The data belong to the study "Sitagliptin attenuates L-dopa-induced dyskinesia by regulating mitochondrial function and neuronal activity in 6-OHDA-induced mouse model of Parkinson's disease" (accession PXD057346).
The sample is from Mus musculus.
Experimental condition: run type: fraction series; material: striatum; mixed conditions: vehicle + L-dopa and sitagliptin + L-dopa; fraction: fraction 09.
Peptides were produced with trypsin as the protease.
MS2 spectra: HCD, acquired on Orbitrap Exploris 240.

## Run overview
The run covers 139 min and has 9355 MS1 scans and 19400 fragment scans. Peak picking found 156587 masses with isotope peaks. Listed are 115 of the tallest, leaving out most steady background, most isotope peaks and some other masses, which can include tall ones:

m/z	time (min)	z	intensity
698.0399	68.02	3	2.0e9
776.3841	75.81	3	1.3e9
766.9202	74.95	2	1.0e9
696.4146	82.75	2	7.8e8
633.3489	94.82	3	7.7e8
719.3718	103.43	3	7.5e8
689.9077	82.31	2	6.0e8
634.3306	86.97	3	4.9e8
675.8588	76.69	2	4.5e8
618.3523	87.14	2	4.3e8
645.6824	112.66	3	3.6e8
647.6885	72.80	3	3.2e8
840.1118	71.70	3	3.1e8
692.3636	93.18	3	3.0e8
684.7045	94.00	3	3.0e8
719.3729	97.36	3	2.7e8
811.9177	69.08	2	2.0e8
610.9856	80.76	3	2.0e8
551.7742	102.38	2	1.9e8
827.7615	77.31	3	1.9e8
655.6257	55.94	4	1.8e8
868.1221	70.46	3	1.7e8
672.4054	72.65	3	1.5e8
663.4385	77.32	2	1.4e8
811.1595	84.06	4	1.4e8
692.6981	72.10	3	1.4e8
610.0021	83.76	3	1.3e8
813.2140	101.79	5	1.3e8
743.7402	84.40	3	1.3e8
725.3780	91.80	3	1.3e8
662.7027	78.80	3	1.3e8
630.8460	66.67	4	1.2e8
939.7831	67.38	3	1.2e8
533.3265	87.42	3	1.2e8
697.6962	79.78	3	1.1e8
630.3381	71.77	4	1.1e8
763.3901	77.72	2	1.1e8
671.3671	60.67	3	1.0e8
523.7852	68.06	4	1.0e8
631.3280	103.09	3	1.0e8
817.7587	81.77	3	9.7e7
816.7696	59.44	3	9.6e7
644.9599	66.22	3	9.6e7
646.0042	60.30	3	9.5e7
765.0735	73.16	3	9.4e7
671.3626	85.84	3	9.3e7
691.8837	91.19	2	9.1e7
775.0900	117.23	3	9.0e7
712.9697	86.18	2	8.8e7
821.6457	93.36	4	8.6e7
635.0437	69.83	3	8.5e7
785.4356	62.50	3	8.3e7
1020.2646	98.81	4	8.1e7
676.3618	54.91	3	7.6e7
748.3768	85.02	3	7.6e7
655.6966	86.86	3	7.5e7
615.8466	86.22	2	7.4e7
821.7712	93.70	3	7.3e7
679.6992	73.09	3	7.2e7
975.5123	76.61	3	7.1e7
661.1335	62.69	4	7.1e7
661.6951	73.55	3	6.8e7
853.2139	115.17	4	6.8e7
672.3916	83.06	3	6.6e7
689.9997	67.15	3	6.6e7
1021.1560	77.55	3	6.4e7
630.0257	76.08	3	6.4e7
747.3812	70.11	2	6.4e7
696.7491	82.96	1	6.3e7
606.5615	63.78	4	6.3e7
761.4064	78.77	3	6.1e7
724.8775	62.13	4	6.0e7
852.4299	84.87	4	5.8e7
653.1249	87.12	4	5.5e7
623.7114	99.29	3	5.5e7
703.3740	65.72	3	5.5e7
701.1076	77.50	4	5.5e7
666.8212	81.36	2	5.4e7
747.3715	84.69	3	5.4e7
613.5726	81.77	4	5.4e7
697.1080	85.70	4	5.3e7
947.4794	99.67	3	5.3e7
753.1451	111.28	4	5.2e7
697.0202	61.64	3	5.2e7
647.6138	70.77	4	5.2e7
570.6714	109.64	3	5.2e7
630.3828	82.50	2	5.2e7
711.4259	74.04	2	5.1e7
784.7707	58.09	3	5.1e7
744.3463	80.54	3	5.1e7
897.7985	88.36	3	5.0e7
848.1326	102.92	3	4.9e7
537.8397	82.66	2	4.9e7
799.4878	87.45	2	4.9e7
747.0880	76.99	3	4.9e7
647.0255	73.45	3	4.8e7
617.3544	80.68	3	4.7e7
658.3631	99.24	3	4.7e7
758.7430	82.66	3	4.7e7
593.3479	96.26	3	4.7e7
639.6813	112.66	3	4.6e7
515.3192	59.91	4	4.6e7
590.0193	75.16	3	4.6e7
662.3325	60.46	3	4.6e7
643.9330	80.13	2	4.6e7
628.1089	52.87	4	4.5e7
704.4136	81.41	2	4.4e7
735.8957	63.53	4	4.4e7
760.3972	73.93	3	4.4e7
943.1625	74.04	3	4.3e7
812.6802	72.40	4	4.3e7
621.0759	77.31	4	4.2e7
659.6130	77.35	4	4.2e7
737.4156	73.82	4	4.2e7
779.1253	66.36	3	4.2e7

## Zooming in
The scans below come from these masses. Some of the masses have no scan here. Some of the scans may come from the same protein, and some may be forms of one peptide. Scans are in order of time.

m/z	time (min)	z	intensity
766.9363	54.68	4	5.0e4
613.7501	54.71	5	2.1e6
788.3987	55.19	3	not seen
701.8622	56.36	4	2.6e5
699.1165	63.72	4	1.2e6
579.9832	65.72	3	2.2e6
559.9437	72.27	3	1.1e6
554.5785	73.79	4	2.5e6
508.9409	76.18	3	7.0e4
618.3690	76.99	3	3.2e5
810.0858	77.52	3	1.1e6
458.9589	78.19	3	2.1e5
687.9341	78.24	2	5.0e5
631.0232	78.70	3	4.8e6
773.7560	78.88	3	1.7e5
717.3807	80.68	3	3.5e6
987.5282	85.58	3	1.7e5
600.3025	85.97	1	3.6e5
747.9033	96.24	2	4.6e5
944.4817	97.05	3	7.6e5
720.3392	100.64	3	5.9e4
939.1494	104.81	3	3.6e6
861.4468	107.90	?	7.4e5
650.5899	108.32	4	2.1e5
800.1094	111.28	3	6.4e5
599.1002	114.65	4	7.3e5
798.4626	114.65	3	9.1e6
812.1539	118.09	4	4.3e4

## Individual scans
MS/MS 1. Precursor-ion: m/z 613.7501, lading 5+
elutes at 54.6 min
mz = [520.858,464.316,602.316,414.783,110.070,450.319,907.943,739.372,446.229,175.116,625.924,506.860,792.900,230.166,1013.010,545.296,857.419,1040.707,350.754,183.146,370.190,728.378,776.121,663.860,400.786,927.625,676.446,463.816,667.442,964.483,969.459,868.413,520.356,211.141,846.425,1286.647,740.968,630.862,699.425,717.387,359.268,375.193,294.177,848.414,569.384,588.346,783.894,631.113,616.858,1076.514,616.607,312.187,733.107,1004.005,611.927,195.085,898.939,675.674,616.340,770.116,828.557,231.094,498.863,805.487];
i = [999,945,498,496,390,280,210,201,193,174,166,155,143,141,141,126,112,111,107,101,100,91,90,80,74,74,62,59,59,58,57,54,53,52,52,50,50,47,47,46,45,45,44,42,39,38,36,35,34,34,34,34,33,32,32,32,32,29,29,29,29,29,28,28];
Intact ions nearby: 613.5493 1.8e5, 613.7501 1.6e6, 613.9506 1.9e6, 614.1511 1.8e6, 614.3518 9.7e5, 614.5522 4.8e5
Possible identities:
1. [TMT6plex]-LK[TMT6plex]QVIPLTEEEK[TMT6plex]TEHGVAAER, 99%
Labelled peaks: 520.858: b5²⁺; 464.316: b4²⁺; 602.316: y6; 414.783: b3²⁺; 110.070: Imm-H; 907.943: y14²⁺; 739.372: y7; 446.229: y4; 175.116: y1; 625.924: b7²⁺; 792.900: y12²⁺; 230.166: whole tag; 1013.010: y16²⁺; 545.296: y5; 857.419: y13²⁺; 1040.707: b5; 350.754: b2²⁺; 183.146: internal-IP-CO; 370.190: y7²⁺; 728.378: y11²⁺; 776.121: b14³⁺; 663.860: y10²⁺; 927.625: b4; 676.446: b8²⁺; 667.442: b8-H2O²⁺; 964.483: y15²⁺; 969.459: y9; 868.413: y8; 211.141: internal-IP; 740.968: b9²⁺; 699.425: b12³⁺; 717.387: internal-EEK[TMT6plex]T; 375.193: y3; 294.177: internal-PLT-H2O; 848.414: y13-H2O²⁺; 569.384: b6²⁺; 588.346: internal-EK[TMT6plex]T; 783.894: y12-H2O²⁺; 312.187: internal-PLT; 733.107: b13³⁺; 1004.005: y16-H2O²⁺; 195.085: internal-HG; 898.939: y14-H2O²⁺; 675.674: y16³⁺; 616.340: internal-EEK[TMT6plex]; 828.557: b3; 231.094: internal-TE; 805.487: b10²⁺

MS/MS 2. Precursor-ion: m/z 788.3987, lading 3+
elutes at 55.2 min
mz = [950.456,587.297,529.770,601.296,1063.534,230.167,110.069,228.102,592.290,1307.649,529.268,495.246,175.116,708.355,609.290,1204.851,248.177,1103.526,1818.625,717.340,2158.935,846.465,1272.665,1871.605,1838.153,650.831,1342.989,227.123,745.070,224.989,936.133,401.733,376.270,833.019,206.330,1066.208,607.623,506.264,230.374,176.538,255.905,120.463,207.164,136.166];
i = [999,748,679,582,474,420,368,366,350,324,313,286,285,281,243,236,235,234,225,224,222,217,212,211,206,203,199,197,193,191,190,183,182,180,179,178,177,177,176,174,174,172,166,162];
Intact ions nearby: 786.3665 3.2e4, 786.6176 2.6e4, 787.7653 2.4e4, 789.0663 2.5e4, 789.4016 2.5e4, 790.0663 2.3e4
Possible identities:
1. [TMT6plex]-LREGQEDGSVLGGQVGTFER, 90%
Labelled peaks: 950.456: y9; 601.296: b9²⁺; 1063.534: y10; 230.167: whole tag; 592.290: b9-H2O²⁺; 529.268: b7²⁺; 175.116: y1; 708.355: y6; 609.290: y5; 650.831: b10²⁺

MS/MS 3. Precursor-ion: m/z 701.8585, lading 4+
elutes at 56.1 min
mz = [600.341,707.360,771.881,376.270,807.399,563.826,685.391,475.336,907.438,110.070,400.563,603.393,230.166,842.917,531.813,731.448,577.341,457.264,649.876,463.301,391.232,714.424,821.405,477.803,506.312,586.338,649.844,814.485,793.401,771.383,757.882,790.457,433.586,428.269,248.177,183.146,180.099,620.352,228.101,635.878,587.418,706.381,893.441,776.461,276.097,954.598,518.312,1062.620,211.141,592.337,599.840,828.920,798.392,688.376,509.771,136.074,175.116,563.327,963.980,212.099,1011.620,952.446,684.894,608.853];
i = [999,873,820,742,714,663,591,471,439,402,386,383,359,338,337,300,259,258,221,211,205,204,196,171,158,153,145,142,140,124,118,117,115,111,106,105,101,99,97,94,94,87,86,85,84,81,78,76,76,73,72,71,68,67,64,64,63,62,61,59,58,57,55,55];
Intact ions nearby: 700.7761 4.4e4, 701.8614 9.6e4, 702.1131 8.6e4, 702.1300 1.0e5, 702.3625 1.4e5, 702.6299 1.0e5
Possible identities:
1. [TMT6plex]-K[TMT6plex]NPGVGN[Deamidated]GDDEAAELM[Oxidation]QQVK[TMT6plex], 90%
Labelled peaks: 707.360: b10²⁺; 771.881: b11²⁺; 376.270: y1; 807.399: b12²⁺; 563.826: b7²⁺; 475.336: y2; 907.438: b14²⁺; 603.393: y3; 230.166: whole tag; 842.917: b13²⁺; 731.448: y4; 714.424: y4-NH3; 477.803: b5²⁺; 506.312: b6²⁺; 649.844: b9²⁺; 814.485: y5-CH4SO; 428.269: b4²⁺; 587.418: b1; 276.097: internal-M[Oxidation]Q; 954.598: b5; 592.337: b8²⁺; 798.392: b12-H2O²⁺; 963.980: b15²⁺; 212.099: internal-NP; 1011.620: b6

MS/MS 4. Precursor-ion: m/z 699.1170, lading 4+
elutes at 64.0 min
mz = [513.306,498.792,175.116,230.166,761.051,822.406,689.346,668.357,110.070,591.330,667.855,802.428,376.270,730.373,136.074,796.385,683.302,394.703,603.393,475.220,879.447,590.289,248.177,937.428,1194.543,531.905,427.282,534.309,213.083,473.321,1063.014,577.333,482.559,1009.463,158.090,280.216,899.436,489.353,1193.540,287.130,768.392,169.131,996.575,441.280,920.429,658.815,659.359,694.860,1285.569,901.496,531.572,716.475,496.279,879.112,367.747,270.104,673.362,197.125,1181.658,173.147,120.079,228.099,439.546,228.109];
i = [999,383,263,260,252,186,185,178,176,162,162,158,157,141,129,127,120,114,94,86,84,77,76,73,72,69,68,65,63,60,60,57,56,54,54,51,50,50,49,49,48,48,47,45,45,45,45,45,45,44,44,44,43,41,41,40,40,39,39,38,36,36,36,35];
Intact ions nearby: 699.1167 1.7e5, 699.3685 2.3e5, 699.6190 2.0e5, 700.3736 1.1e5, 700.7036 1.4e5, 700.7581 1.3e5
Possible identities:
1. [TMT6plex]-K[TMT6plex]FFDANYDGK[TMT6plex]EYDPVAAR, 99%
Labelled peaks: 513.306: y5; 498.792: b4²⁺; 175.116: y1; 230.166: whole tag; 761.051: b13³⁺; 668.357: b11³⁺; 591.330: b6²⁺; 667.855: y10²⁺; 730.373: b8²⁺; 136.074: Imm-Y; 534.309: b5²⁺; 213.083: internal-DP; 158.090: y1-NH3; 899.436: y14²⁺; 169.131: internal-PV-CO; 996.575: b4; 441.280: b3²⁺; 920.429: y8; 694.860: prec-NH3⁴⁺; 716.475: b2-H2O; 496.279: y5-NH3; 367.747: b2²⁺; 197.125: internal-PV; 1181.658: b6; 120.079: Imm-F

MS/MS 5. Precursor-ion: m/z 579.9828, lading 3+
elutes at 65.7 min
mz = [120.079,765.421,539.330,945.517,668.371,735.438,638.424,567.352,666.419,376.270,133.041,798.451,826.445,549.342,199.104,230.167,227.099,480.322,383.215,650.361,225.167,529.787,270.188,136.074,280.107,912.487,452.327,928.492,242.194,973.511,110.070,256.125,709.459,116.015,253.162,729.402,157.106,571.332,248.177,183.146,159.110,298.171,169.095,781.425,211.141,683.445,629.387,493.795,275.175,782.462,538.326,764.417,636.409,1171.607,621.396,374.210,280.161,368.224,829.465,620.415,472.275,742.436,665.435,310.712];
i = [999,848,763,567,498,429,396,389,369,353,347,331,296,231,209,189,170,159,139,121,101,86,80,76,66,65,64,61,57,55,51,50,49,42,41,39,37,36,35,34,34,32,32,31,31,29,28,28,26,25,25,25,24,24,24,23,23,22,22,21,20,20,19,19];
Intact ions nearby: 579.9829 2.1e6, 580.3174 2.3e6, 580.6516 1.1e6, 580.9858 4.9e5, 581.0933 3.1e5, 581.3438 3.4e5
Possible identities:
1. RIPLSVC[Carbamidomethyl]FPEYK[TMT6plex], 99%
Labelled peaks: 120.079: Imm-F; 765.421: y4; 539.330: y2; 945.517: a8; 668.371: y3; 638.424: a6; 567.352: b5; 666.419: b6; 376.270: y1; 133.041: Imm-C(cam); 798.451: a7; 826.445: b7; 549.342: b5-H2O; 199.104: internal-PE-CO; 230.167: whole tag; 227.099: internal-PE; 480.322: b4; 383.215: y4²⁺; 650.361: y3-H2O; 270.188: b2; 136.074: Imm-Y; 912.487: y5; 452.327: a4; 242.194: a2; 973.511: b8; 253.162: b2-NH3; 183.146: internal-IP-CO; 298.171: internal-PLS; 211.141: internal-IP; 275.175: b5-H2O²⁺; 374.210: y4-H2O²⁺; 280.161: internal-PLS-H2O

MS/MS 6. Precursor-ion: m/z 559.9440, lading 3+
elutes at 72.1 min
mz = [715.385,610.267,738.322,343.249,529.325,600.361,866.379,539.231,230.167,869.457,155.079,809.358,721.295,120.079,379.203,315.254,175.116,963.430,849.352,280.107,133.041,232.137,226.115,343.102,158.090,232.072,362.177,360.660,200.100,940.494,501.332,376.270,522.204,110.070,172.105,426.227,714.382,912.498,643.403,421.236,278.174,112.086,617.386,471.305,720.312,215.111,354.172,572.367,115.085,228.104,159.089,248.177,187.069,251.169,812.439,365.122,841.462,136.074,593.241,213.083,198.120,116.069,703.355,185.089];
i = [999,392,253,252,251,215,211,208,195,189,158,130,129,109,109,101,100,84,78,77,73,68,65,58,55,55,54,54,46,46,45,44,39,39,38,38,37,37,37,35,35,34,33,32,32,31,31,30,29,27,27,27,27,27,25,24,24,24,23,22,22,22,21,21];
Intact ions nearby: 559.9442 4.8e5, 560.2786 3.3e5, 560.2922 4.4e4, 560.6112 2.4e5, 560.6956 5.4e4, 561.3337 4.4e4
Possible identities:
1. [TMT6plex]-LWADPGAQAC[Carbamidomethyl]FGR, 99%
Labelled peaks: 715.385: b4; 610.267: y5; 738.322: y6; 343.249: b1; 529.325: b2; 600.361: b3; 866.379: y8; 539.231: y4; 230.167: whole tag; 869.457: b6; 155.079: internal-PG; 809.358: y7; 721.295: y6-NH3; 120.079: Imm-F; 379.203: y3; 315.254: a1; 175.116: y1; 963.430: y9; 849.352: y8-NH3; 133.041: Imm-C(cam); 232.137: y2; 226.115: internal-PGA; 158.090: y1-NH3; 232.072: internal-AC[Carbamidomethyl]; 362.177: y3-NH3; 200.100: internal-AQ; 940.494: b7; 501.332: a2; 522.204: y4-NH3; 172.105: internal-AQ-CO; 912.498: a7; 112.086: Imm-R-NH3; 215.111: y2-NH3; 354.172: internal-PGAQ; 572.367: a3; 159.089: Imm-W; 187.069: internal-AD; 812.439: b5; 365.122: internal-C[Carbamidomethyl]FG; 841.462: a6; 593.241: y5-NH3; 213.083: internal-DP; 185.089: internal-DP-CO

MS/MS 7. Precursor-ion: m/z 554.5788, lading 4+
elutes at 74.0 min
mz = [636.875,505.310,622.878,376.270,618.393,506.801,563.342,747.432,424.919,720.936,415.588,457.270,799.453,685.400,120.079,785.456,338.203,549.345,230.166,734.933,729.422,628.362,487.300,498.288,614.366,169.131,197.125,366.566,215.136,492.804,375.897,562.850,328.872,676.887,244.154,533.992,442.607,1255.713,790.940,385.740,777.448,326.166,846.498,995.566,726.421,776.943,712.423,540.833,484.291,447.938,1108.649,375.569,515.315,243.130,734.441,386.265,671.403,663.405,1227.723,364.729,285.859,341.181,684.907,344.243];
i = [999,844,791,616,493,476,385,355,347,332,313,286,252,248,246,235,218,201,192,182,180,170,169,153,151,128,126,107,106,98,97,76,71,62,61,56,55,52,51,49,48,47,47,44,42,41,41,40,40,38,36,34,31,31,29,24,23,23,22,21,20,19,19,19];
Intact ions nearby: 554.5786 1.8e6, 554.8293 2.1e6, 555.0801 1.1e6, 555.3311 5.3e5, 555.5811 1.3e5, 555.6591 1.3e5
Possible identities:
1. [TMT6plex]-RVERLELFPVELEK[TMT6plex], 99%
Labelled peaks: 636.875: b8²⁺; 505.310: y2; 376.270: y1; 618.393: y3; 506.801: b6²⁺; 563.342: b7²⁺; 747.432: y4; 424.919: b8³⁺; 457.270: b9³⁺; 799.453: b11²⁺; 685.400: b9²⁺; 120.079: Imm-F; 338.203: b6³⁺; 230.166: whole tag; 734.933: b10²⁺; 729.422: y4-H2O; 628.362: b8-NH3²⁺; 487.300: y2-H2O; 498.288: b6-NH3²⁺; 169.131: internal-PV-CO; 197.125: internal-PV; 215.136: internal-LE-CO; 375.897: b7³⁺; 676.887: b9-NH3²⁺; 244.154: y2-H2O²⁺; 1255.713: b8-NH3; 790.940: b11-NH3²⁺; 385.740: b4²⁺; 326.166: internal-PVE; 846.498: y5; 995.566: b6-NH3; 726.421: b10-NH3²⁺; 1108.649: b7-NH3; 243.130: internal-LE; 386.265: b1

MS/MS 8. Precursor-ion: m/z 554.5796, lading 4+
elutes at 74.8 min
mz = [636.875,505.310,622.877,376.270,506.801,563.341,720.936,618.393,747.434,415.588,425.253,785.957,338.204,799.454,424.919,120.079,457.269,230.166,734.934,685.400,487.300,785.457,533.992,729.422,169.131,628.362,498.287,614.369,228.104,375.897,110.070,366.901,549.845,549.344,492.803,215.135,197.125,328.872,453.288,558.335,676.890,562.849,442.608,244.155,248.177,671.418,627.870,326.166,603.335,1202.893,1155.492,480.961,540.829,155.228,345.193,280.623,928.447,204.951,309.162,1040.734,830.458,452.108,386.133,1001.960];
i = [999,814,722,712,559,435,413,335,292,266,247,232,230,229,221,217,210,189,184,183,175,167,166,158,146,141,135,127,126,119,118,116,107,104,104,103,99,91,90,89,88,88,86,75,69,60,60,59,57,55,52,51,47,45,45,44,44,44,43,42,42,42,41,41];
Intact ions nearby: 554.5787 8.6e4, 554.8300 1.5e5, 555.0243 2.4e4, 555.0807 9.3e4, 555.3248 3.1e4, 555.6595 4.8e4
The same precursor as scan 7. Recurring here: scan 7's b9²⁺, b9³⁺, b10²⁺, b11²⁺, y1, y2, y3 and y4.
Possible identities:
1. [TMT6plex]-RVERLELFPVELEK[TMT6plex], 99%
Labelled peaks: 636.875: b8²⁺; 505.310: y2; 376.270: y1; 506.801: b6²⁺; 563.341: b7²⁺; 618.393: y3; 747.434: y4; 425.253: b8³⁺ M+1; 338.204: b6³⁺; 799.454: b11²⁺; 424.919: b8³⁺; 120.079: Imm-F; 457.269: b9³⁺; 230.166: whole tag; 734.934: b10²⁺; 685.400: b9²⁺; 487.300: y2-H2O; 729.422: y4-H2O; 169.131: internal-PV-CO; 628.362: b8-NH3²⁺; 498.287: b6-NH3²⁺; 614.369: b3; 375.897: b7³⁺; 197.125: internal-PV; 676.890: b9-NH3²⁺; 244.155: y2-H2O²⁺; 627.870: b8-H2O²⁺; 326.166: internal-PVE

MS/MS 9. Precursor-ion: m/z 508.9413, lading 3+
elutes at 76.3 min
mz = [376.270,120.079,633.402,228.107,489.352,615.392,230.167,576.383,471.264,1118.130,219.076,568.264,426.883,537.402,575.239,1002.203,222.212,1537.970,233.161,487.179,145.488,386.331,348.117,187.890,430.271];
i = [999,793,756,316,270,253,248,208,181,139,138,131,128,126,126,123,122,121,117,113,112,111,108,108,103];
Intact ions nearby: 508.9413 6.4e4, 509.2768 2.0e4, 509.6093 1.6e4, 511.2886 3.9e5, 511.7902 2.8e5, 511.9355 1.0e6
Possible identities:
1. M[Oxidation]AENLGFLGSLK[TMT6plex], 99%
Labelled peaks: 376.270: y1; 120.079: Imm-F; 633.402: y4; 489.352: y2; 615.392: y4-H2O; 230.167: whole tag; 576.383: y3; 219.076: b2; 568.264: b6-CH4SO; 575.239: b5; 348.117: b3

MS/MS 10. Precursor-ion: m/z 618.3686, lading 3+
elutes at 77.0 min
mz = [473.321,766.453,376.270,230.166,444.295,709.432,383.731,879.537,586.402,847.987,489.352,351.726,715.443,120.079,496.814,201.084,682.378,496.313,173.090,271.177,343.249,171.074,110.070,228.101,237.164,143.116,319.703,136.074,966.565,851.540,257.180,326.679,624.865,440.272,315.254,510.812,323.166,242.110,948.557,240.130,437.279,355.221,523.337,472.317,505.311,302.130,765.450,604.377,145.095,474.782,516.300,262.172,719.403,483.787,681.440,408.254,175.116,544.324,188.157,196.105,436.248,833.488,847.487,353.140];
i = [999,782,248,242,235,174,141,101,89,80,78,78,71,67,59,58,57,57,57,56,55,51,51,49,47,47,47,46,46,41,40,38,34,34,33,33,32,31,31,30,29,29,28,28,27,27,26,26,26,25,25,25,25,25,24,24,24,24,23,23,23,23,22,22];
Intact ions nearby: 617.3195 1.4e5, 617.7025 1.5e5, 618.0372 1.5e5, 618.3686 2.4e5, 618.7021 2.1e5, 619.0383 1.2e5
Possible identities:
1. [TMT6plex]-LTPPAGISTAEIPK[TMT6plex], 99%
Labelled peaks: 473.321: y2; 766.453: b6; 376.270: y1; 230.166: whole tag; 444.295: b2; 709.432: b5; 879.537: b7; 586.402: y3; 715.443: y4; 201.084: internal-AE; 173.090: internal-TA; 343.249: b1; 237.164: y2²⁺; 966.565: b8; 851.540: a7; 315.254: a1; 323.166: internal-PPAG; 948.557: b8-H2O; 523.337: b3-H2O; 302.130: internal-TAE; 145.095: internal-TA-CO; 681.440: a5; 544.324: y8²⁺; 436.248: internal-PPAGI

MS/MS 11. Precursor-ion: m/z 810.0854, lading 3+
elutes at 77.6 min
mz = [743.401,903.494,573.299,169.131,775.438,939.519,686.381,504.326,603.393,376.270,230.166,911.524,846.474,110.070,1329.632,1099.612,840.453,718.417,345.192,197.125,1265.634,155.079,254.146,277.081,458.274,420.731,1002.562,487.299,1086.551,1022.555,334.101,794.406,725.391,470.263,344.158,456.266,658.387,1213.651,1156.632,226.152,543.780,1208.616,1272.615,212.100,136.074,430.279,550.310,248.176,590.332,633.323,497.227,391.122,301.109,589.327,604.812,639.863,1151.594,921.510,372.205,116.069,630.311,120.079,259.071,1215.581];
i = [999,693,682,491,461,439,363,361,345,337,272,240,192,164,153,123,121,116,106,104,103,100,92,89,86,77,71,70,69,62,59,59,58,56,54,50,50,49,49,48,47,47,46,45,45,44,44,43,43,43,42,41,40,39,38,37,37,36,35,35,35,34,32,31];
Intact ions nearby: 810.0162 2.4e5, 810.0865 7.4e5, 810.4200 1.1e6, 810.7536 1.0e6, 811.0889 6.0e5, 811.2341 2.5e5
Possible identities:
1. [TMT6plex]-DIDLGPVM[Oxidation]EGGPVGAGDVQK[TMT6plex], 99%
Labelled peaks: 743.401: b5; 903.494: y7; 573.299: b3; 169.131: internal-PV-CO; 775.438: y5; 939.519: b7; 686.381: b4; 504.326: y2; 603.393: y3; 376.270: y1; 230.166: whole tag; 911.524: a7; 846.474: y6; 1329.632: b11; 1099.612: y9; 840.453: b6; 718.417: y4; 345.192: b1; 197.125: internal-PV; 1265.634: b11-CH4SO; 155.079: internal-GP; 254.146: internal-GPV; 277.081: internal-M[Oxidation]E; 458.274: b2; 1002.562: y8; 487.299: y2-NH3; 1086.551: b8; 1022.555: b8-CH4SO; 334.101: internal-M[Oxidation]EG; 725.391: b5-H2O; 344.158: internal-PVM[Oxidation]; 658.387: a4; 1213.651: y11; 1156.632: y10; 1208.616: b10-CH4SO; 1272.615: b10; 212.100: internal-GGP; 430.279: a2; 550.310: y9²⁺; 497.227: internal-PVGAGD; 391.122: internal-M[Oxidation]EGG; 301.109: internal-GAGD; 1151.594: b9-CH4SO; 921.510: b7-H2O; 259.071: internal-M[Oxidation]E-H2O; 1215.581: b9

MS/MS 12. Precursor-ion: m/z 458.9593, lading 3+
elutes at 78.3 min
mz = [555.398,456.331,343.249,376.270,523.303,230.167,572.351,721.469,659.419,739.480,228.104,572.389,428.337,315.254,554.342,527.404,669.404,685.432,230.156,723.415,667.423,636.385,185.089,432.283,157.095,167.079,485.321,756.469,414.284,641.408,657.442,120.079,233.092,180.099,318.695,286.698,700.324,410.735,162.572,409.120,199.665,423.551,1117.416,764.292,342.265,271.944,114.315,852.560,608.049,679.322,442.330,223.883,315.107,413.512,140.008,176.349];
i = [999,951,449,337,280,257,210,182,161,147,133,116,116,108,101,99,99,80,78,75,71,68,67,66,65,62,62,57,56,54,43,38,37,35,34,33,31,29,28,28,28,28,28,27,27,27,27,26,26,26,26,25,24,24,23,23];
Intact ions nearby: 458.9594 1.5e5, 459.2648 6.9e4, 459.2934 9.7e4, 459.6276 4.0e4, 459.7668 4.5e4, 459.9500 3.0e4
Possible identities:
1. [TMT6plex]-LLVPSLM[Oxidation]K[TMT6plex], 99%
Labelled peaks: 555.398: b3; 456.331: b2; 343.249: b1; 376.270: y1; 523.303: y2; 230.167: whole tag; 721.469: b5-H2O; 659.419: y4-CH4SO; 739.480: b5; 572.389: y3-CH4SO; 428.337: a2; 315.254: a1; 527.404: a3; 723.415: y4; 636.385: y3; 185.089: internal-PS; 157.095: internal-PS-CO; 167.079: internal-PS-H2O; 756.469: y5-CH4SO; 318.695: y3²⁺; 286.698: y3-CH4SO²⁺; 410.735: y5²⁺; 852.560: b6

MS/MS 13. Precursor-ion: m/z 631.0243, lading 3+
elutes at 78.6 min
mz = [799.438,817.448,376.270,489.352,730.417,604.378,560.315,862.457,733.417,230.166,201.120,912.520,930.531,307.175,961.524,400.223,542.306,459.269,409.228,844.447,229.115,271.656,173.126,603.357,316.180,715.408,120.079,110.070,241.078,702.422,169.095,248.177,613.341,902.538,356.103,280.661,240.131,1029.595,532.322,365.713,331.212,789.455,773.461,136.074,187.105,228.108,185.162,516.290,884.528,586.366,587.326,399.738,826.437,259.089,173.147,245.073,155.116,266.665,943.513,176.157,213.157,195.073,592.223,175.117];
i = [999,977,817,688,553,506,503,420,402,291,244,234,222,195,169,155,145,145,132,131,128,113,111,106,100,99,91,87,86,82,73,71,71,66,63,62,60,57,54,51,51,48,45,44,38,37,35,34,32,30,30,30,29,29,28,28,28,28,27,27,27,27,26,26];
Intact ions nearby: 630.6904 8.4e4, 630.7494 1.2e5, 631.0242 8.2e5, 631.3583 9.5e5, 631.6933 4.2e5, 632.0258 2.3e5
Possible identities:
1. [TMT6plex]-TQTAVSIVEEDLK[TMT6plex], 99%
Labelled peaks: 799.438: b6-H2O; 817.448: b6; 376.270: y1; 489.352: y2; 730.417: b5; 604.378: y3; 560.315: b3; 862.457: y5; 733.417: y4; 230.166: whole tag; 201.120: internal-SI; 912.520: b7-H2O; 930.531: b7; 961.524: y6; 542.306: b3-H2O; 459.269: b2; 844.447: y5-H2O; 229.115: internal-VE; 173.126: internal-SI-CO; 715.408: y4-H2O; 241.078: internal-EE-H2O; 702.422: a5; 169.095: internal-VS-H2O; 613.341: b4-H2O; 902.538: a7; 1029.595: b8; 532.322: a3; 331.212: b1; 789.455: a6; 187.105: internal-VS; 185.162: internal-IV-CO; 586.366: y3-H2O; 259.089: internal-EE; 245.073: internal-ED; 943.513: y6-H2O; 213.157: internal-IV

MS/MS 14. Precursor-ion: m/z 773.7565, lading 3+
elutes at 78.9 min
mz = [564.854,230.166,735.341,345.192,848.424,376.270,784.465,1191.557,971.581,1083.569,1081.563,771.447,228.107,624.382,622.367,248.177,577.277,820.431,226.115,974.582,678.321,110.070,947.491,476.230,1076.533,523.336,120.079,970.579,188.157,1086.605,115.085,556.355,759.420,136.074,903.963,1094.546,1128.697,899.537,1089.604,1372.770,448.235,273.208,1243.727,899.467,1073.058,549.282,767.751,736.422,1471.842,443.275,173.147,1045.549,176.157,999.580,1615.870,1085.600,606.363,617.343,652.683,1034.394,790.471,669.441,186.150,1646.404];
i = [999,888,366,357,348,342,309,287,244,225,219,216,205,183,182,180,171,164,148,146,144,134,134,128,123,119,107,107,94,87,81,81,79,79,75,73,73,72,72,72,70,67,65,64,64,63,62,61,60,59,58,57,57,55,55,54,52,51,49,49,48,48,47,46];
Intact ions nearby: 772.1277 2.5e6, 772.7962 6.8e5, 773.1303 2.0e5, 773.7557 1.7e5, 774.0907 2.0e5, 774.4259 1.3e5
Possible identities:
1. [TMT6plex]-DMTTGIVEN[Deamidated]K[TMT6plex]FTFK[TMT6plex], 99%
Labelled peaks: 564.854: y5²⁺; 230.166: whole tag; 735.341: b5; 345.192: b1; 848.424: b6; 376.270: y1; 1191.557: b9; 771.447: y4; 624.382: y3; 622.367: y6²⁺; 577.277: b3; 820.431: a6; 678.321: b4; 947.491: b7; 476.230: b2; 1076.533: b8; 523.336: y2; 120.079: Imm-F; 1128.697: y5; 1372.770: y7; 448.235: a2; 1243.727: y6; 549.282: a3; 767.751: prec-H2O³⁺; 736.422: y8²⁺; 1471.842: y8

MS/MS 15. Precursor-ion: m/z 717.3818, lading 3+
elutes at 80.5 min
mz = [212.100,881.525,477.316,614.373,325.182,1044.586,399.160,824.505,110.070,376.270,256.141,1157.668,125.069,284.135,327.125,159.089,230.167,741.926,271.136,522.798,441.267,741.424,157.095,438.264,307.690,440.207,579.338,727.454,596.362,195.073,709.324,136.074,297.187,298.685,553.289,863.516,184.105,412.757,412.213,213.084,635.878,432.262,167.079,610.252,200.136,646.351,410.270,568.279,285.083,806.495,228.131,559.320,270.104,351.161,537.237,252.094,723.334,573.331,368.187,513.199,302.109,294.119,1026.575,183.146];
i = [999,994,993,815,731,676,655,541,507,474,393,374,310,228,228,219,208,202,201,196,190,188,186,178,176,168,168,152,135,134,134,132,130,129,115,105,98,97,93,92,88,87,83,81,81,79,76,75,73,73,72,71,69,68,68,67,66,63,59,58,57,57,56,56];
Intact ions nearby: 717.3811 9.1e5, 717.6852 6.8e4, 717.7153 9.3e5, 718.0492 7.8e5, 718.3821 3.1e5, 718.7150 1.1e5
Possible identities:
1. VGNPWDPNILYGPLHTK[TMT6plex], 99%
Labelled peaks: 212.100: internal-NP; 881.525: y6; 477.316: y2; 614.373: y3; 325.182: internal-PNI; 1044.586: y7; 399.160: internal-PWD; 824.505: y5; 110.070: Imm-H; 376.270: y1; 256.141: internal-PW-CO; 1157.668: y8; 284.135: internal-PW; 327.125: internal-DPN; 159.089: Imm-W; 230.167: whole tag; 741.926: y11²⁺ M+1; 271.136: b3; 522.798: y7²⁺; 441.267: y6²⁺; 741.424: y11²⁺; 157.095: b2; 438.264: internal-PNIL; 307.690: y3²⁺; 440.207: internal-DPNI; 579.338: y8²⁺; 727.454: y4; 596.362: y3-H2O; 136.074: Imm-Y; 298.685: y3-H2O²⁺; 863.516: y6-H2O; 184.105: internal-NP-CO; 412.757: y5²⁺; 213.084: internal-DP; 635.878: y9²⁺; 432.262: y6-H2O²⁺; 610.252: internal-PWDPN; 200.136: internal-NI-CO; 806.495: y5-H2O; 228.131: internal-NI; 351.161: b4-NH3; 537.237: b5-NH3; 723.334: internal-PWDPNI; 368.187: b4; 513.199: internal-NPWD; 302.109: internal-WD; 1026.575: y7-H2O

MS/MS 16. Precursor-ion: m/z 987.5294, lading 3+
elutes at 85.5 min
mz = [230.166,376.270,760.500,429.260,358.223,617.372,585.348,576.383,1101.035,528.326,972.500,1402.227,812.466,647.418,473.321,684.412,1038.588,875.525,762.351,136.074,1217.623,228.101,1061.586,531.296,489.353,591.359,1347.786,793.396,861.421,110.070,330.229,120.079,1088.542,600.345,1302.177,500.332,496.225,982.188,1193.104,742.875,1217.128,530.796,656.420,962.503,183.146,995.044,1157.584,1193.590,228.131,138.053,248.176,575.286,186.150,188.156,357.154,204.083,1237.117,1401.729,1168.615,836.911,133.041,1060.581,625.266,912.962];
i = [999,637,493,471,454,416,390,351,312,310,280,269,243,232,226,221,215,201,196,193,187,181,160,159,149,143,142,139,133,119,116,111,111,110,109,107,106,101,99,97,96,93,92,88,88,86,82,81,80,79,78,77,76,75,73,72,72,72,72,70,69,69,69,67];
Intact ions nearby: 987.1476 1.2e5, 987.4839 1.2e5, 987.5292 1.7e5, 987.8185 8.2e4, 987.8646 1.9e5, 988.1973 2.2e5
Possible identities:
1. [TMT6plex]-QAVGVQC[Carbamidomethyl]PVC[Carbamidomethyl]REPLVYDLASLK[TMT6plex], 99%
Labelled peaks: 230.166: whole tag; 376.270: y1; 760.500: y5; 429.260: b2; 358.223: b1; 585.348: b4; 576.383: y3; 1101.035: b17²⁺; 528.326: b3; 972.500: b7; 812.466: b6; 647.418: y4; 684.412: b5; 1038.588: y7; 875.525: y6; 136.074: Imm-Y; 1217.623: y19²⁺ M+1; 489.353: y2; 1347.786: y10; 330.229: a1; 1302.177: y21²⁺; 500.332: a3; 1193.104: b19²⁺; 742.875: b11²⁺; 1217.128: y19²⁺; 656.420: a5; 995.044: y15²⁺; 1157.584: b18²⁺; 228.131: internal-VQ; 357.154: internal-C[Carbamidomethyl]PV; 1168.615: b9; 133.041: Imm-C(cam)

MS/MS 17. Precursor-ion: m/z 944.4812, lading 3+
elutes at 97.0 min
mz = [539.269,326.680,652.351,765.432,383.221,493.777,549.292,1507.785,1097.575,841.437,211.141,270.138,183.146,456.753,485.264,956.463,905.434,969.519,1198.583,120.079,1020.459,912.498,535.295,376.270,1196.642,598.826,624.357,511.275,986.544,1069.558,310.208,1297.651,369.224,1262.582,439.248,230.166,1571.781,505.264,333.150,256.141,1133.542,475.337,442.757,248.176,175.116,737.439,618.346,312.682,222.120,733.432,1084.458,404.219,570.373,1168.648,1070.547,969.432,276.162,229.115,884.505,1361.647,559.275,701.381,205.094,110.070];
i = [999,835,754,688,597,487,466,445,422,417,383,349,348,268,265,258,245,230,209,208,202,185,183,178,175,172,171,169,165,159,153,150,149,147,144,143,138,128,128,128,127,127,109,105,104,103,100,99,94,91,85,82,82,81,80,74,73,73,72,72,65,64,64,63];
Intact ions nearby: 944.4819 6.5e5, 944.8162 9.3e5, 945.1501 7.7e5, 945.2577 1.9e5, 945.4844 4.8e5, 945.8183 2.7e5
Possible identities:
1. [TMT6plex]-DGHLLFGQVPLVEIDGM[Oxidation]M[Oxidation]LTQTR, 99%
Labelled peaks: 539.269: b3; 326.680: b4²⁺; 652.351: b4; 765.432: b5; 383.221: b5²⁺; 549.292: b8²⁺; 1097.575: b8; 211.141: internal-PL; 270.138: b3²⁺; 183.146: internal-PL-CO; 456.753: b6²⁺; 485.264: b7²⁺; 905.434: y8-CH4SO; 969.519: b7; 120.079: Imm-F; 1020.459: y9-CH4SO; 912.498: b6; 1196.642: b9; 598.826: b9²⁺; 624.357: a4; 511.275: a3; 310.208: internal-VPL; 1262.582: y11-CH4SO; 439.248: internal-PLVE; 230.166: whole tag; 1571.781: y14-CH4SO; 505.264: y4; 333.150: internal-FGQ; 1133.542: y10-CH4SO; 175.116: y1; 737.439: a5; 618.346: y5; 1084.458: y9; 404.219: y3; 1168.648: a9; 969.432: y8; 276.162: y2; 229.115: internal-VE; 884.505: a6; 1361.647: y12-CH4SO; 701.381: y6-CH4SO; 205.094: internal-FG; 110.070: Imm-H

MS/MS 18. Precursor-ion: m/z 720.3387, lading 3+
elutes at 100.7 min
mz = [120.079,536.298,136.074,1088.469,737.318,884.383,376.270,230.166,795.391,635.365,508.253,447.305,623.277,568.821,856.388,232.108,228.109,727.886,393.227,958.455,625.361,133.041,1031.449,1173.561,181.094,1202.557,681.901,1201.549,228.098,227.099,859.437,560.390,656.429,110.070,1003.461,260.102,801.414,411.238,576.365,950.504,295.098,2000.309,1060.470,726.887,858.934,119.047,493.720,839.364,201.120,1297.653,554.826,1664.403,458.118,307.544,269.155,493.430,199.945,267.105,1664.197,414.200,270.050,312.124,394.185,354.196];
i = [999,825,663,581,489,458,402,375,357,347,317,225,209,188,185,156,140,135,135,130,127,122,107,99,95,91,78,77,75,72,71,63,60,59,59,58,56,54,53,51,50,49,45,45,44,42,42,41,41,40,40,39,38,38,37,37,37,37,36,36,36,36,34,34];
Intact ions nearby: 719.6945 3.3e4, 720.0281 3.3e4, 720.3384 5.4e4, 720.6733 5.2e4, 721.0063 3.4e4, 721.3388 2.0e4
Possible identities:
1. [TMT6plex]-YN[Deamidated]DNFFGLYC[Carbamidomethyl]VC[Carbamidomethyl]K[TMT6plex], 99%
Labelled peaks: 120.079: Imm-F; 536.298: y2; 136.074: Imm-Y; 1088.469: b7; 737.318: b4; 884.383: b5; 376.270: y1; 230.166: whole tag; 795.391: y4; 635.365: y3; 508.253: b2; 623.277: b3; 856.388: a5; 232.108: internal-C[Carbamidomethyl]V-CO; 393.227: b1; 958.455: y5; 133.041: Imm-C(cam); 1031.449: b6; 1173.561: a8; 1202.557: b8 M+1; 1201.549: b8; 1003.461: a6; 260.102: internal-C[Carbamidomethyl]V; 1060.470: a7

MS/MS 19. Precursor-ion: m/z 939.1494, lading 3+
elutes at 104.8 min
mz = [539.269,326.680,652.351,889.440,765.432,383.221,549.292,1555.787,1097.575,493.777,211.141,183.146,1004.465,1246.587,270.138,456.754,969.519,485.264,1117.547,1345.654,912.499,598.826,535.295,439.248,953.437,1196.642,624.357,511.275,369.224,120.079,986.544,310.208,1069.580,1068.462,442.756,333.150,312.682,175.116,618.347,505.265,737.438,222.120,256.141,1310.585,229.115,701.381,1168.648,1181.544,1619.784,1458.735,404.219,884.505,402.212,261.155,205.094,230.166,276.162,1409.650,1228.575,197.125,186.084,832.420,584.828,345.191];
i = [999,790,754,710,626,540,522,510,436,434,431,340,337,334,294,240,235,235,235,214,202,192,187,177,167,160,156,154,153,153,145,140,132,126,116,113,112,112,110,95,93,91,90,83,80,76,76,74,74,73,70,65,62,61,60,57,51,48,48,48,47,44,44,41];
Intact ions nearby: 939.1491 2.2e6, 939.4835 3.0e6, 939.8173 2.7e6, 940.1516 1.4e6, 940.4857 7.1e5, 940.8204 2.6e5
Against scan 17, this peptide measures about 16.00 Da lighter. Shared peaks include that scan's b8²⁺, b9, b9²⁺, y1, y2, y3, y4 and y5. Moved by the same mass: that scan's y8 to 953.437, y9 to 1068.462.
Possible identities:
1. [TMT6plex]-DGHLLFGQVPLVEIDGM[Oxidation]MLTQTR, 50%
2. [TMT6plex]-DGHLLFGQVPLVEIDGMM[Oxidation]LTQTR, 50%
Labelled peaks (top candidate): 539.269: b3; 326.680: b4²⁺; 652.351: b4; 889.440: y8-CH4SO; 765.432: b5; 383.221: b5²⁺; 549.292: b8²⁺; 1555.787: y14-CH4SO; 1097.575: b8; 211.141: internal-PL; 183.146: internal-PL-CO; 1004.465: y9-CH4SO; 1246.587: y11-CH4SO; 270.138: b3²⁺; 456.754: b6²⁺; 969.519: b7; 485.264: b7²⁺; 1117.547: y10-CH4SO; 1345.654: y12-CH4SO; 912.499: b6; 598.826: b9²⁺; 439.248: internal-PLVE; 953.437: y8; 1196.642: b9; 624.357: a4; 511.275: a3; 120.079: Imm-F; 310.208: internal-VPL; 1069.580: a8; 1068.462: y9; 333.150: internal-FGQ; 175.116: y1; 618.347: y5; 505.265: y4; 737.438: a5; 1310.585: y11; 229.115: internal-VE; 1168.648: a9; 1181.544: y10; 1619.784: y14; 1458.735: y13-CH4SO; 404.219: y3; 884.505: a6; 402.212: b2; 261.155: internal-LF; 205.094: internal-FG; 230.166: whole tag; 276.162: y2; 1409.650: y12; 197.125: internal-VP; 186.084: internal-GQ; 832.420: y7-CH4SO; 345.191: b1

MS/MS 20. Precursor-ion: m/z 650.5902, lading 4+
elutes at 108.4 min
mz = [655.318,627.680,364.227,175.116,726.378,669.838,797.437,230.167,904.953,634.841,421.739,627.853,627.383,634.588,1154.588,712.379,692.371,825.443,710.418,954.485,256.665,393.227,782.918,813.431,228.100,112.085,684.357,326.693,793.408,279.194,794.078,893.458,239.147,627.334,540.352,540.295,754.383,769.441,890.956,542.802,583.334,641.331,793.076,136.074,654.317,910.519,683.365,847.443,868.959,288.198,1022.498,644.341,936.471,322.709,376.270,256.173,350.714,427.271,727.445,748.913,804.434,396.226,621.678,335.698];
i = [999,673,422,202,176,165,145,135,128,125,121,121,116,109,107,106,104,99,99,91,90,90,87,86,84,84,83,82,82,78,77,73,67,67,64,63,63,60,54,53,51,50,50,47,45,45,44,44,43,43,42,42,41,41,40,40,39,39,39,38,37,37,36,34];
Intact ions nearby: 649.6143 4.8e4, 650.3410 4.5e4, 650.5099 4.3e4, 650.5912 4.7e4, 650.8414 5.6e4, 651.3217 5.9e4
Possible identities:
1. [TMT6plex]-YFDVRELEGLLEDM[Oxidation]SIRLR, 99%
Labelled peaks: 655.318: b3; 364.227: y6-CH4SO²⁺; 175.116: y1; 726.378: b10²⁺; 669.838: b9²⁺; 230.167: whole tag; 904.953: b13²⁺; 634.841: prec-CH4SO⁴⁺ M+1; 627.383: y5-NH3; 634.588: prec-CH4SO⁴⁺; 393.227: b1; 782.918: b11²⁺; 112.085: Imm-R-NH3; 279.194: y4²⁺; 893.458: b5-NH3; 540.352: y4-NH3; 540.295: b2; 754.383: b4; 641.331: b8²⁺; 136.074: Imm-Y; 847.443: b12²⁺; 288.198: y2; 1022.498: b6-NH3; 322.709: y5²⁺; 256.173: internal-VR; 427.271: y3-NH3; 727.445: y6-CH4SO; 396.226: y6²⁺

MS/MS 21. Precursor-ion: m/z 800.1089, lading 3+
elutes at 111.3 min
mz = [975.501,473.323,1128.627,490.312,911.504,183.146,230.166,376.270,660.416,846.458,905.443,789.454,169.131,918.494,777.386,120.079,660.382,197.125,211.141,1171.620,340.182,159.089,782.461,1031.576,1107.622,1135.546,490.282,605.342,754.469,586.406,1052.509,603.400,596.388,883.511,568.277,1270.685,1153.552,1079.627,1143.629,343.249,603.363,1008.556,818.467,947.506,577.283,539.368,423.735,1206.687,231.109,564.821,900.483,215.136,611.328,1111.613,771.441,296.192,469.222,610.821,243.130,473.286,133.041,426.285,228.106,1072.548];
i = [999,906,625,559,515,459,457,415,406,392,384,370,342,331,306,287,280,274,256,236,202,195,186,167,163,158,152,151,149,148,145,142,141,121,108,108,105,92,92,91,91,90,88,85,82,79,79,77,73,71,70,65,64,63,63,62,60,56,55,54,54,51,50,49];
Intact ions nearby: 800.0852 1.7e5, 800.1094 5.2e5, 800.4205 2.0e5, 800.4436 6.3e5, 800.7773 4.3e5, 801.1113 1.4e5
Possible identities:
1. [TMT6plex]-LM[Oxidation]LGWEPVVPLEEGLNK[TMT6plex], 99%
Labelled peaks: 975.501: b6; 1128.627: y8; 490.312: y2; 911.504: b6-CH4SO; 183.146: internal-PL-CO; 230.166: whole tag; 376.270: y1; 660.416: y4; 846.458: b5; 789.454: y5; 169.131: internal-PV-CO; 918.494: y6; 660.382: b4; 197.125: internal-PV; 211.141: internal-PL; 1171.620: b8; 340.182: internal-PLE; 159.089: Imm-W; 782.461: b5-CH4SO; 1031.576: y7; 1107.622: b8-CH4SO; 490.282: b2; 605.342: y9-H2O²⁺; 596.388: b4-CH4SO; 1270.685: b9; 1143.629: a8; 343.249: b1; 603.363: b3; 1008.556: b7-CH4SO; 818.467: a5; 947.506: a6; 539.368: b3-CH4SO; 1206.687: b9-CH4SO; 564.821: y8²⁺; 900.483: y6-H2O; 215.136: internal-LE-CO; 771.441: y5-H2O; 296.192: internal-PVV; 469.222: internal-PLEE; 243.130: internal-LE; 473.286: y2-NH3; 426.285: b2-CH4SO; 1072.548: b7

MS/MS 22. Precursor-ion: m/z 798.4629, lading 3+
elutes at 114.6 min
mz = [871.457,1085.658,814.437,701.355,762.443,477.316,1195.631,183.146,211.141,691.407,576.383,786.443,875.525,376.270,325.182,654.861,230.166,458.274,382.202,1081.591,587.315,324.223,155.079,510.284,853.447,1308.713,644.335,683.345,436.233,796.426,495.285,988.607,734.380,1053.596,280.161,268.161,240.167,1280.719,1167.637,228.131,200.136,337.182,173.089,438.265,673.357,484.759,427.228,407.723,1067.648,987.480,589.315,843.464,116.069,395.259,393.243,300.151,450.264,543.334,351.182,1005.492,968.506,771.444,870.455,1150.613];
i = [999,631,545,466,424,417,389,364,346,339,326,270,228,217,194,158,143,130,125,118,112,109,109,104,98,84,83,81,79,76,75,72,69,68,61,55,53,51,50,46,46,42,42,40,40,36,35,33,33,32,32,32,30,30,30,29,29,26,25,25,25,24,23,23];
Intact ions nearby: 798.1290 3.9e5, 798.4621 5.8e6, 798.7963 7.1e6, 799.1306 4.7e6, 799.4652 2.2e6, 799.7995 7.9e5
Possible identities:
1. [TMT6plex]-K[Succinyl]EGGLGPLNIPLLADVTK[TMT6plex], 90%
Labelled peaks: 871.457: b6; 1085.658: y8; 814.437: b5; 701.355: b4; 762.443: y5; 477.316: y2; 1195.631: b9; 183.146: internal-PL-CO; 211.141: internal-PL; 691.407: y4; 576.383: y3; 786.443: a5; 875.525: y6; 376.270: y1; 325.182: internal-PLN; 654.861: b10²⁺; 230.166: whole tag; 458.274: b1; 382.202: internal-GPLN; 1081.591: b8; 587.315: b2; 324.223: internal-IPL; 155.079: internal-GP; 510.284: internal-PLLAD; 853.447: b6-H2O; 1308.713: b10; 644.335: b3; 683.345: b4-H2O; 436.233: b6²⁺; 796.426: b5-H2O; 988.607: y7; 1053.596: a8; 268.161: internal-LGP; 1280.719: a10; 1167.637: a9; 228.131: internal-LN; 200.136: internal-LN-CO; 438.265: y6²⁺; 673.357: a4; 484.759: b7²⁺; 427.228: b6-H2O²⁺; 407.723: b5²⁺; 1067.648: y8-H2O; 589.315: b9-H2O²⁺; 843.464: a6; 395.259: internal-PLLA; 300.151: internal-LAD; 543.334: y8²⁺; 351.182: b4²⁺; 968.506: b7

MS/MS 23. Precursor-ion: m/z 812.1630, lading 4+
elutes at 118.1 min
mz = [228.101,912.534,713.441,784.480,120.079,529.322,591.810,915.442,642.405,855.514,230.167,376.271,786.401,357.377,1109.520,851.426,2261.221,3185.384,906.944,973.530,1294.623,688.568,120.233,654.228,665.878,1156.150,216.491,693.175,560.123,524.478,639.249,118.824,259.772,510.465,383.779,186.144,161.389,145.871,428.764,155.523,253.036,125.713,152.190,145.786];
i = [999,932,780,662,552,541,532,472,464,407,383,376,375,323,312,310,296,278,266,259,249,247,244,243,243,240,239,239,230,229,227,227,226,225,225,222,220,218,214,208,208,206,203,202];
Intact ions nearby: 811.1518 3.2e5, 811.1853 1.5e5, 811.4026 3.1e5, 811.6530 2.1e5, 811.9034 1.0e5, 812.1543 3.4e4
Possible identities:
1. [TMT6plex]-WLLAAAGVEFEEEFLETREQYEK[TMT6plex], 90%
Labelled peaks: 912.534: b7; 713.441: b4; 784.480: b5; 120.079: Imm-F; 529.322: b2; 591.810: y7²⁺; 915.442: y12²⁺; 642.405: b3; 855.514: b6; 230.167: whole tag; 376.271: y1; 786.401: y10²⁺; 1294.623: y8-NH3

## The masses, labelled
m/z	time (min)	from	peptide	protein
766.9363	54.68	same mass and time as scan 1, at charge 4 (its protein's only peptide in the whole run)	[TMT6plex]-LK[TMT6plex]QVIPLTEEEK[TMT6plex]TEHGVAAER	Acot11 (rests on one peptide)
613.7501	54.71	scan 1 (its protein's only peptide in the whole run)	[TMT6plex]-LK[TMT6plex]QVIPLTEEEK[TMT6plex]TEHGVAAER	Acot11 (rests on one peptide)
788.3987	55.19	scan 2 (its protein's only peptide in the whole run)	[TMT6plex]-LREGQEDGSVLGGQVGTFER	Gpatch3 (rests on one peptide)
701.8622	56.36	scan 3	[TMT6plex]-K[TMT6plex]NPGVGN[Deamidated]GDDEAAELM[Oxidation]QQVK[TMT6plex]	Mapre1
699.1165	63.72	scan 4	[TMT6plex]-K[TMT6plex]FFDANYDGK[TMT6plex]EYDPVAAR	Mapre1
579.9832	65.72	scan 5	RIPLSVC[Carbamidomethyl]FPEYK[TMT6plex]	Gnaz
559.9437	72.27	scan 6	[TMT6plex]-LWADPGAQAC[Carbamidomethyl]FGR	Gnaz
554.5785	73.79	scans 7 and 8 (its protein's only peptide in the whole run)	[TMT6plex]-RVERLELFPVELEK[TMT6plex]	Ppp1r9b (rests on one peptide)
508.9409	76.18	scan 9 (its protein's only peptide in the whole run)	M[Oxidation]AENLGFLGSLK[TMT6plex]	Suclg2 (rests on one peptide)
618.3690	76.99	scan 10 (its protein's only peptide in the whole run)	[TMT6plex]-LTPPAGISTAEIPK[TMT6plex]	Prdm2 (rests on one peptide)
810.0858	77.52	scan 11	[TMT6plex]-DIDLGPVM[Oxidation]EGGPVGAGDVQK[TMT6plex]	Mia3
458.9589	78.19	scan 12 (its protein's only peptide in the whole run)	[TMT6plex]-LLVPSLM[Oxidation]K[TMT6plex]	Ube4b (rests on one peptide)
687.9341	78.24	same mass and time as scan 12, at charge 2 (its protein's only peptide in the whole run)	[TMT6plex]-LLVPSLM[Oxidation]K[TMT6plex]	Ube4b (rests on one peptide)
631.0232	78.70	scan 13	[TMT6plex]-TQTAVSIVEEDLK[TMT6plex]	Mia3
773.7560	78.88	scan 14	[TMT6plex]-DMTTGIVEN[Deamidated]K[TMT6plex]FTFK[TMT6plex]	Gnaz
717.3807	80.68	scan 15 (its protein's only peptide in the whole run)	VGNPWDPNILYGPLHTK[TMT6plex]	Aldh7a1 (rests on one peptide)
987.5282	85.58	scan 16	[TMT6plex]-QAVGVQC[Carbamidomethyl]PVC[Carbamidomethyl]REPLVYDLASLK[TMT6plex]	Rnf25
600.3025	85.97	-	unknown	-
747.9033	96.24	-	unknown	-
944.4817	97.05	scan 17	[TMT6plex]-DGHLLFGQVPLVEIDGM[Oxidation]M[Oxidation]LTQTR	Gsta4
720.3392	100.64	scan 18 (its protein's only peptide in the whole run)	[TMT6plex]-YN[Deamidated]DNFFGLYC[Carbamidomethyl]VC[Carbamidomethyl]K[TMT6plex]	Ubr7 (rests on one peptide)
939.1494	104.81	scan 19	[TMT6plex]-DGHLLFGQVPLVEIDGM[Oxidation]MLTQTR (site uncertain)	Gsta4
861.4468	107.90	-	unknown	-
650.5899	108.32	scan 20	[TMT6plex]-YFDVRELEGLLEDM[Oxidation]SIRLR	Mia3
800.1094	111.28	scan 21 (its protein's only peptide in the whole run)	[TMT6plex]-LM[Oxidation]LGWEPVVPLEEGLNK[TMT6plex]	Uxs1 (rests on one peptide)
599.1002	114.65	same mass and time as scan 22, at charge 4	[TMT6plex]-K[Succinyl]EGGLGPLNIPLLADVTK[TMT6plex]	Prdx2
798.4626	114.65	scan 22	[TMT6plex]-K[Succinyl]EGGLGPLNIPLLADVTK[TMT6plex]	Prdx2
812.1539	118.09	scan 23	[TMT6plex]-WLLAAAGVEFEEEFLETREQYEK[TMT6plex]	Gsta4

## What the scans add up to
- Scans 3 and 4: 2 peptides of Microtubule-associated protein RP/EB family member 1 (Mapre1, Q61166). These scans cover residues 113-130 and 182-201 of its 268 residues.
- Scans 5, 6 and 14: 3 peptides of Guanine nucleotide-binding protein G(z) subunit alpha (Gnaz, O70443). These scans cover residues 131-143, 180-193 and 281-292 of its 355 residues.
- Scans 11, 13 and 20: 3 peptides of Transport and Golgi organization protein 1 homolog (Mia3, Q8BI84). These scans cover residues 923-941, 1135-1154 and 1487-1499 of its 1930 residues.
- Scans 17, 19 and 23: 2 peptides of Glutathione S-transferase A4 (Gsta4, P24472). These scans cover residues 21-43 and 47-69 of its 222 residues.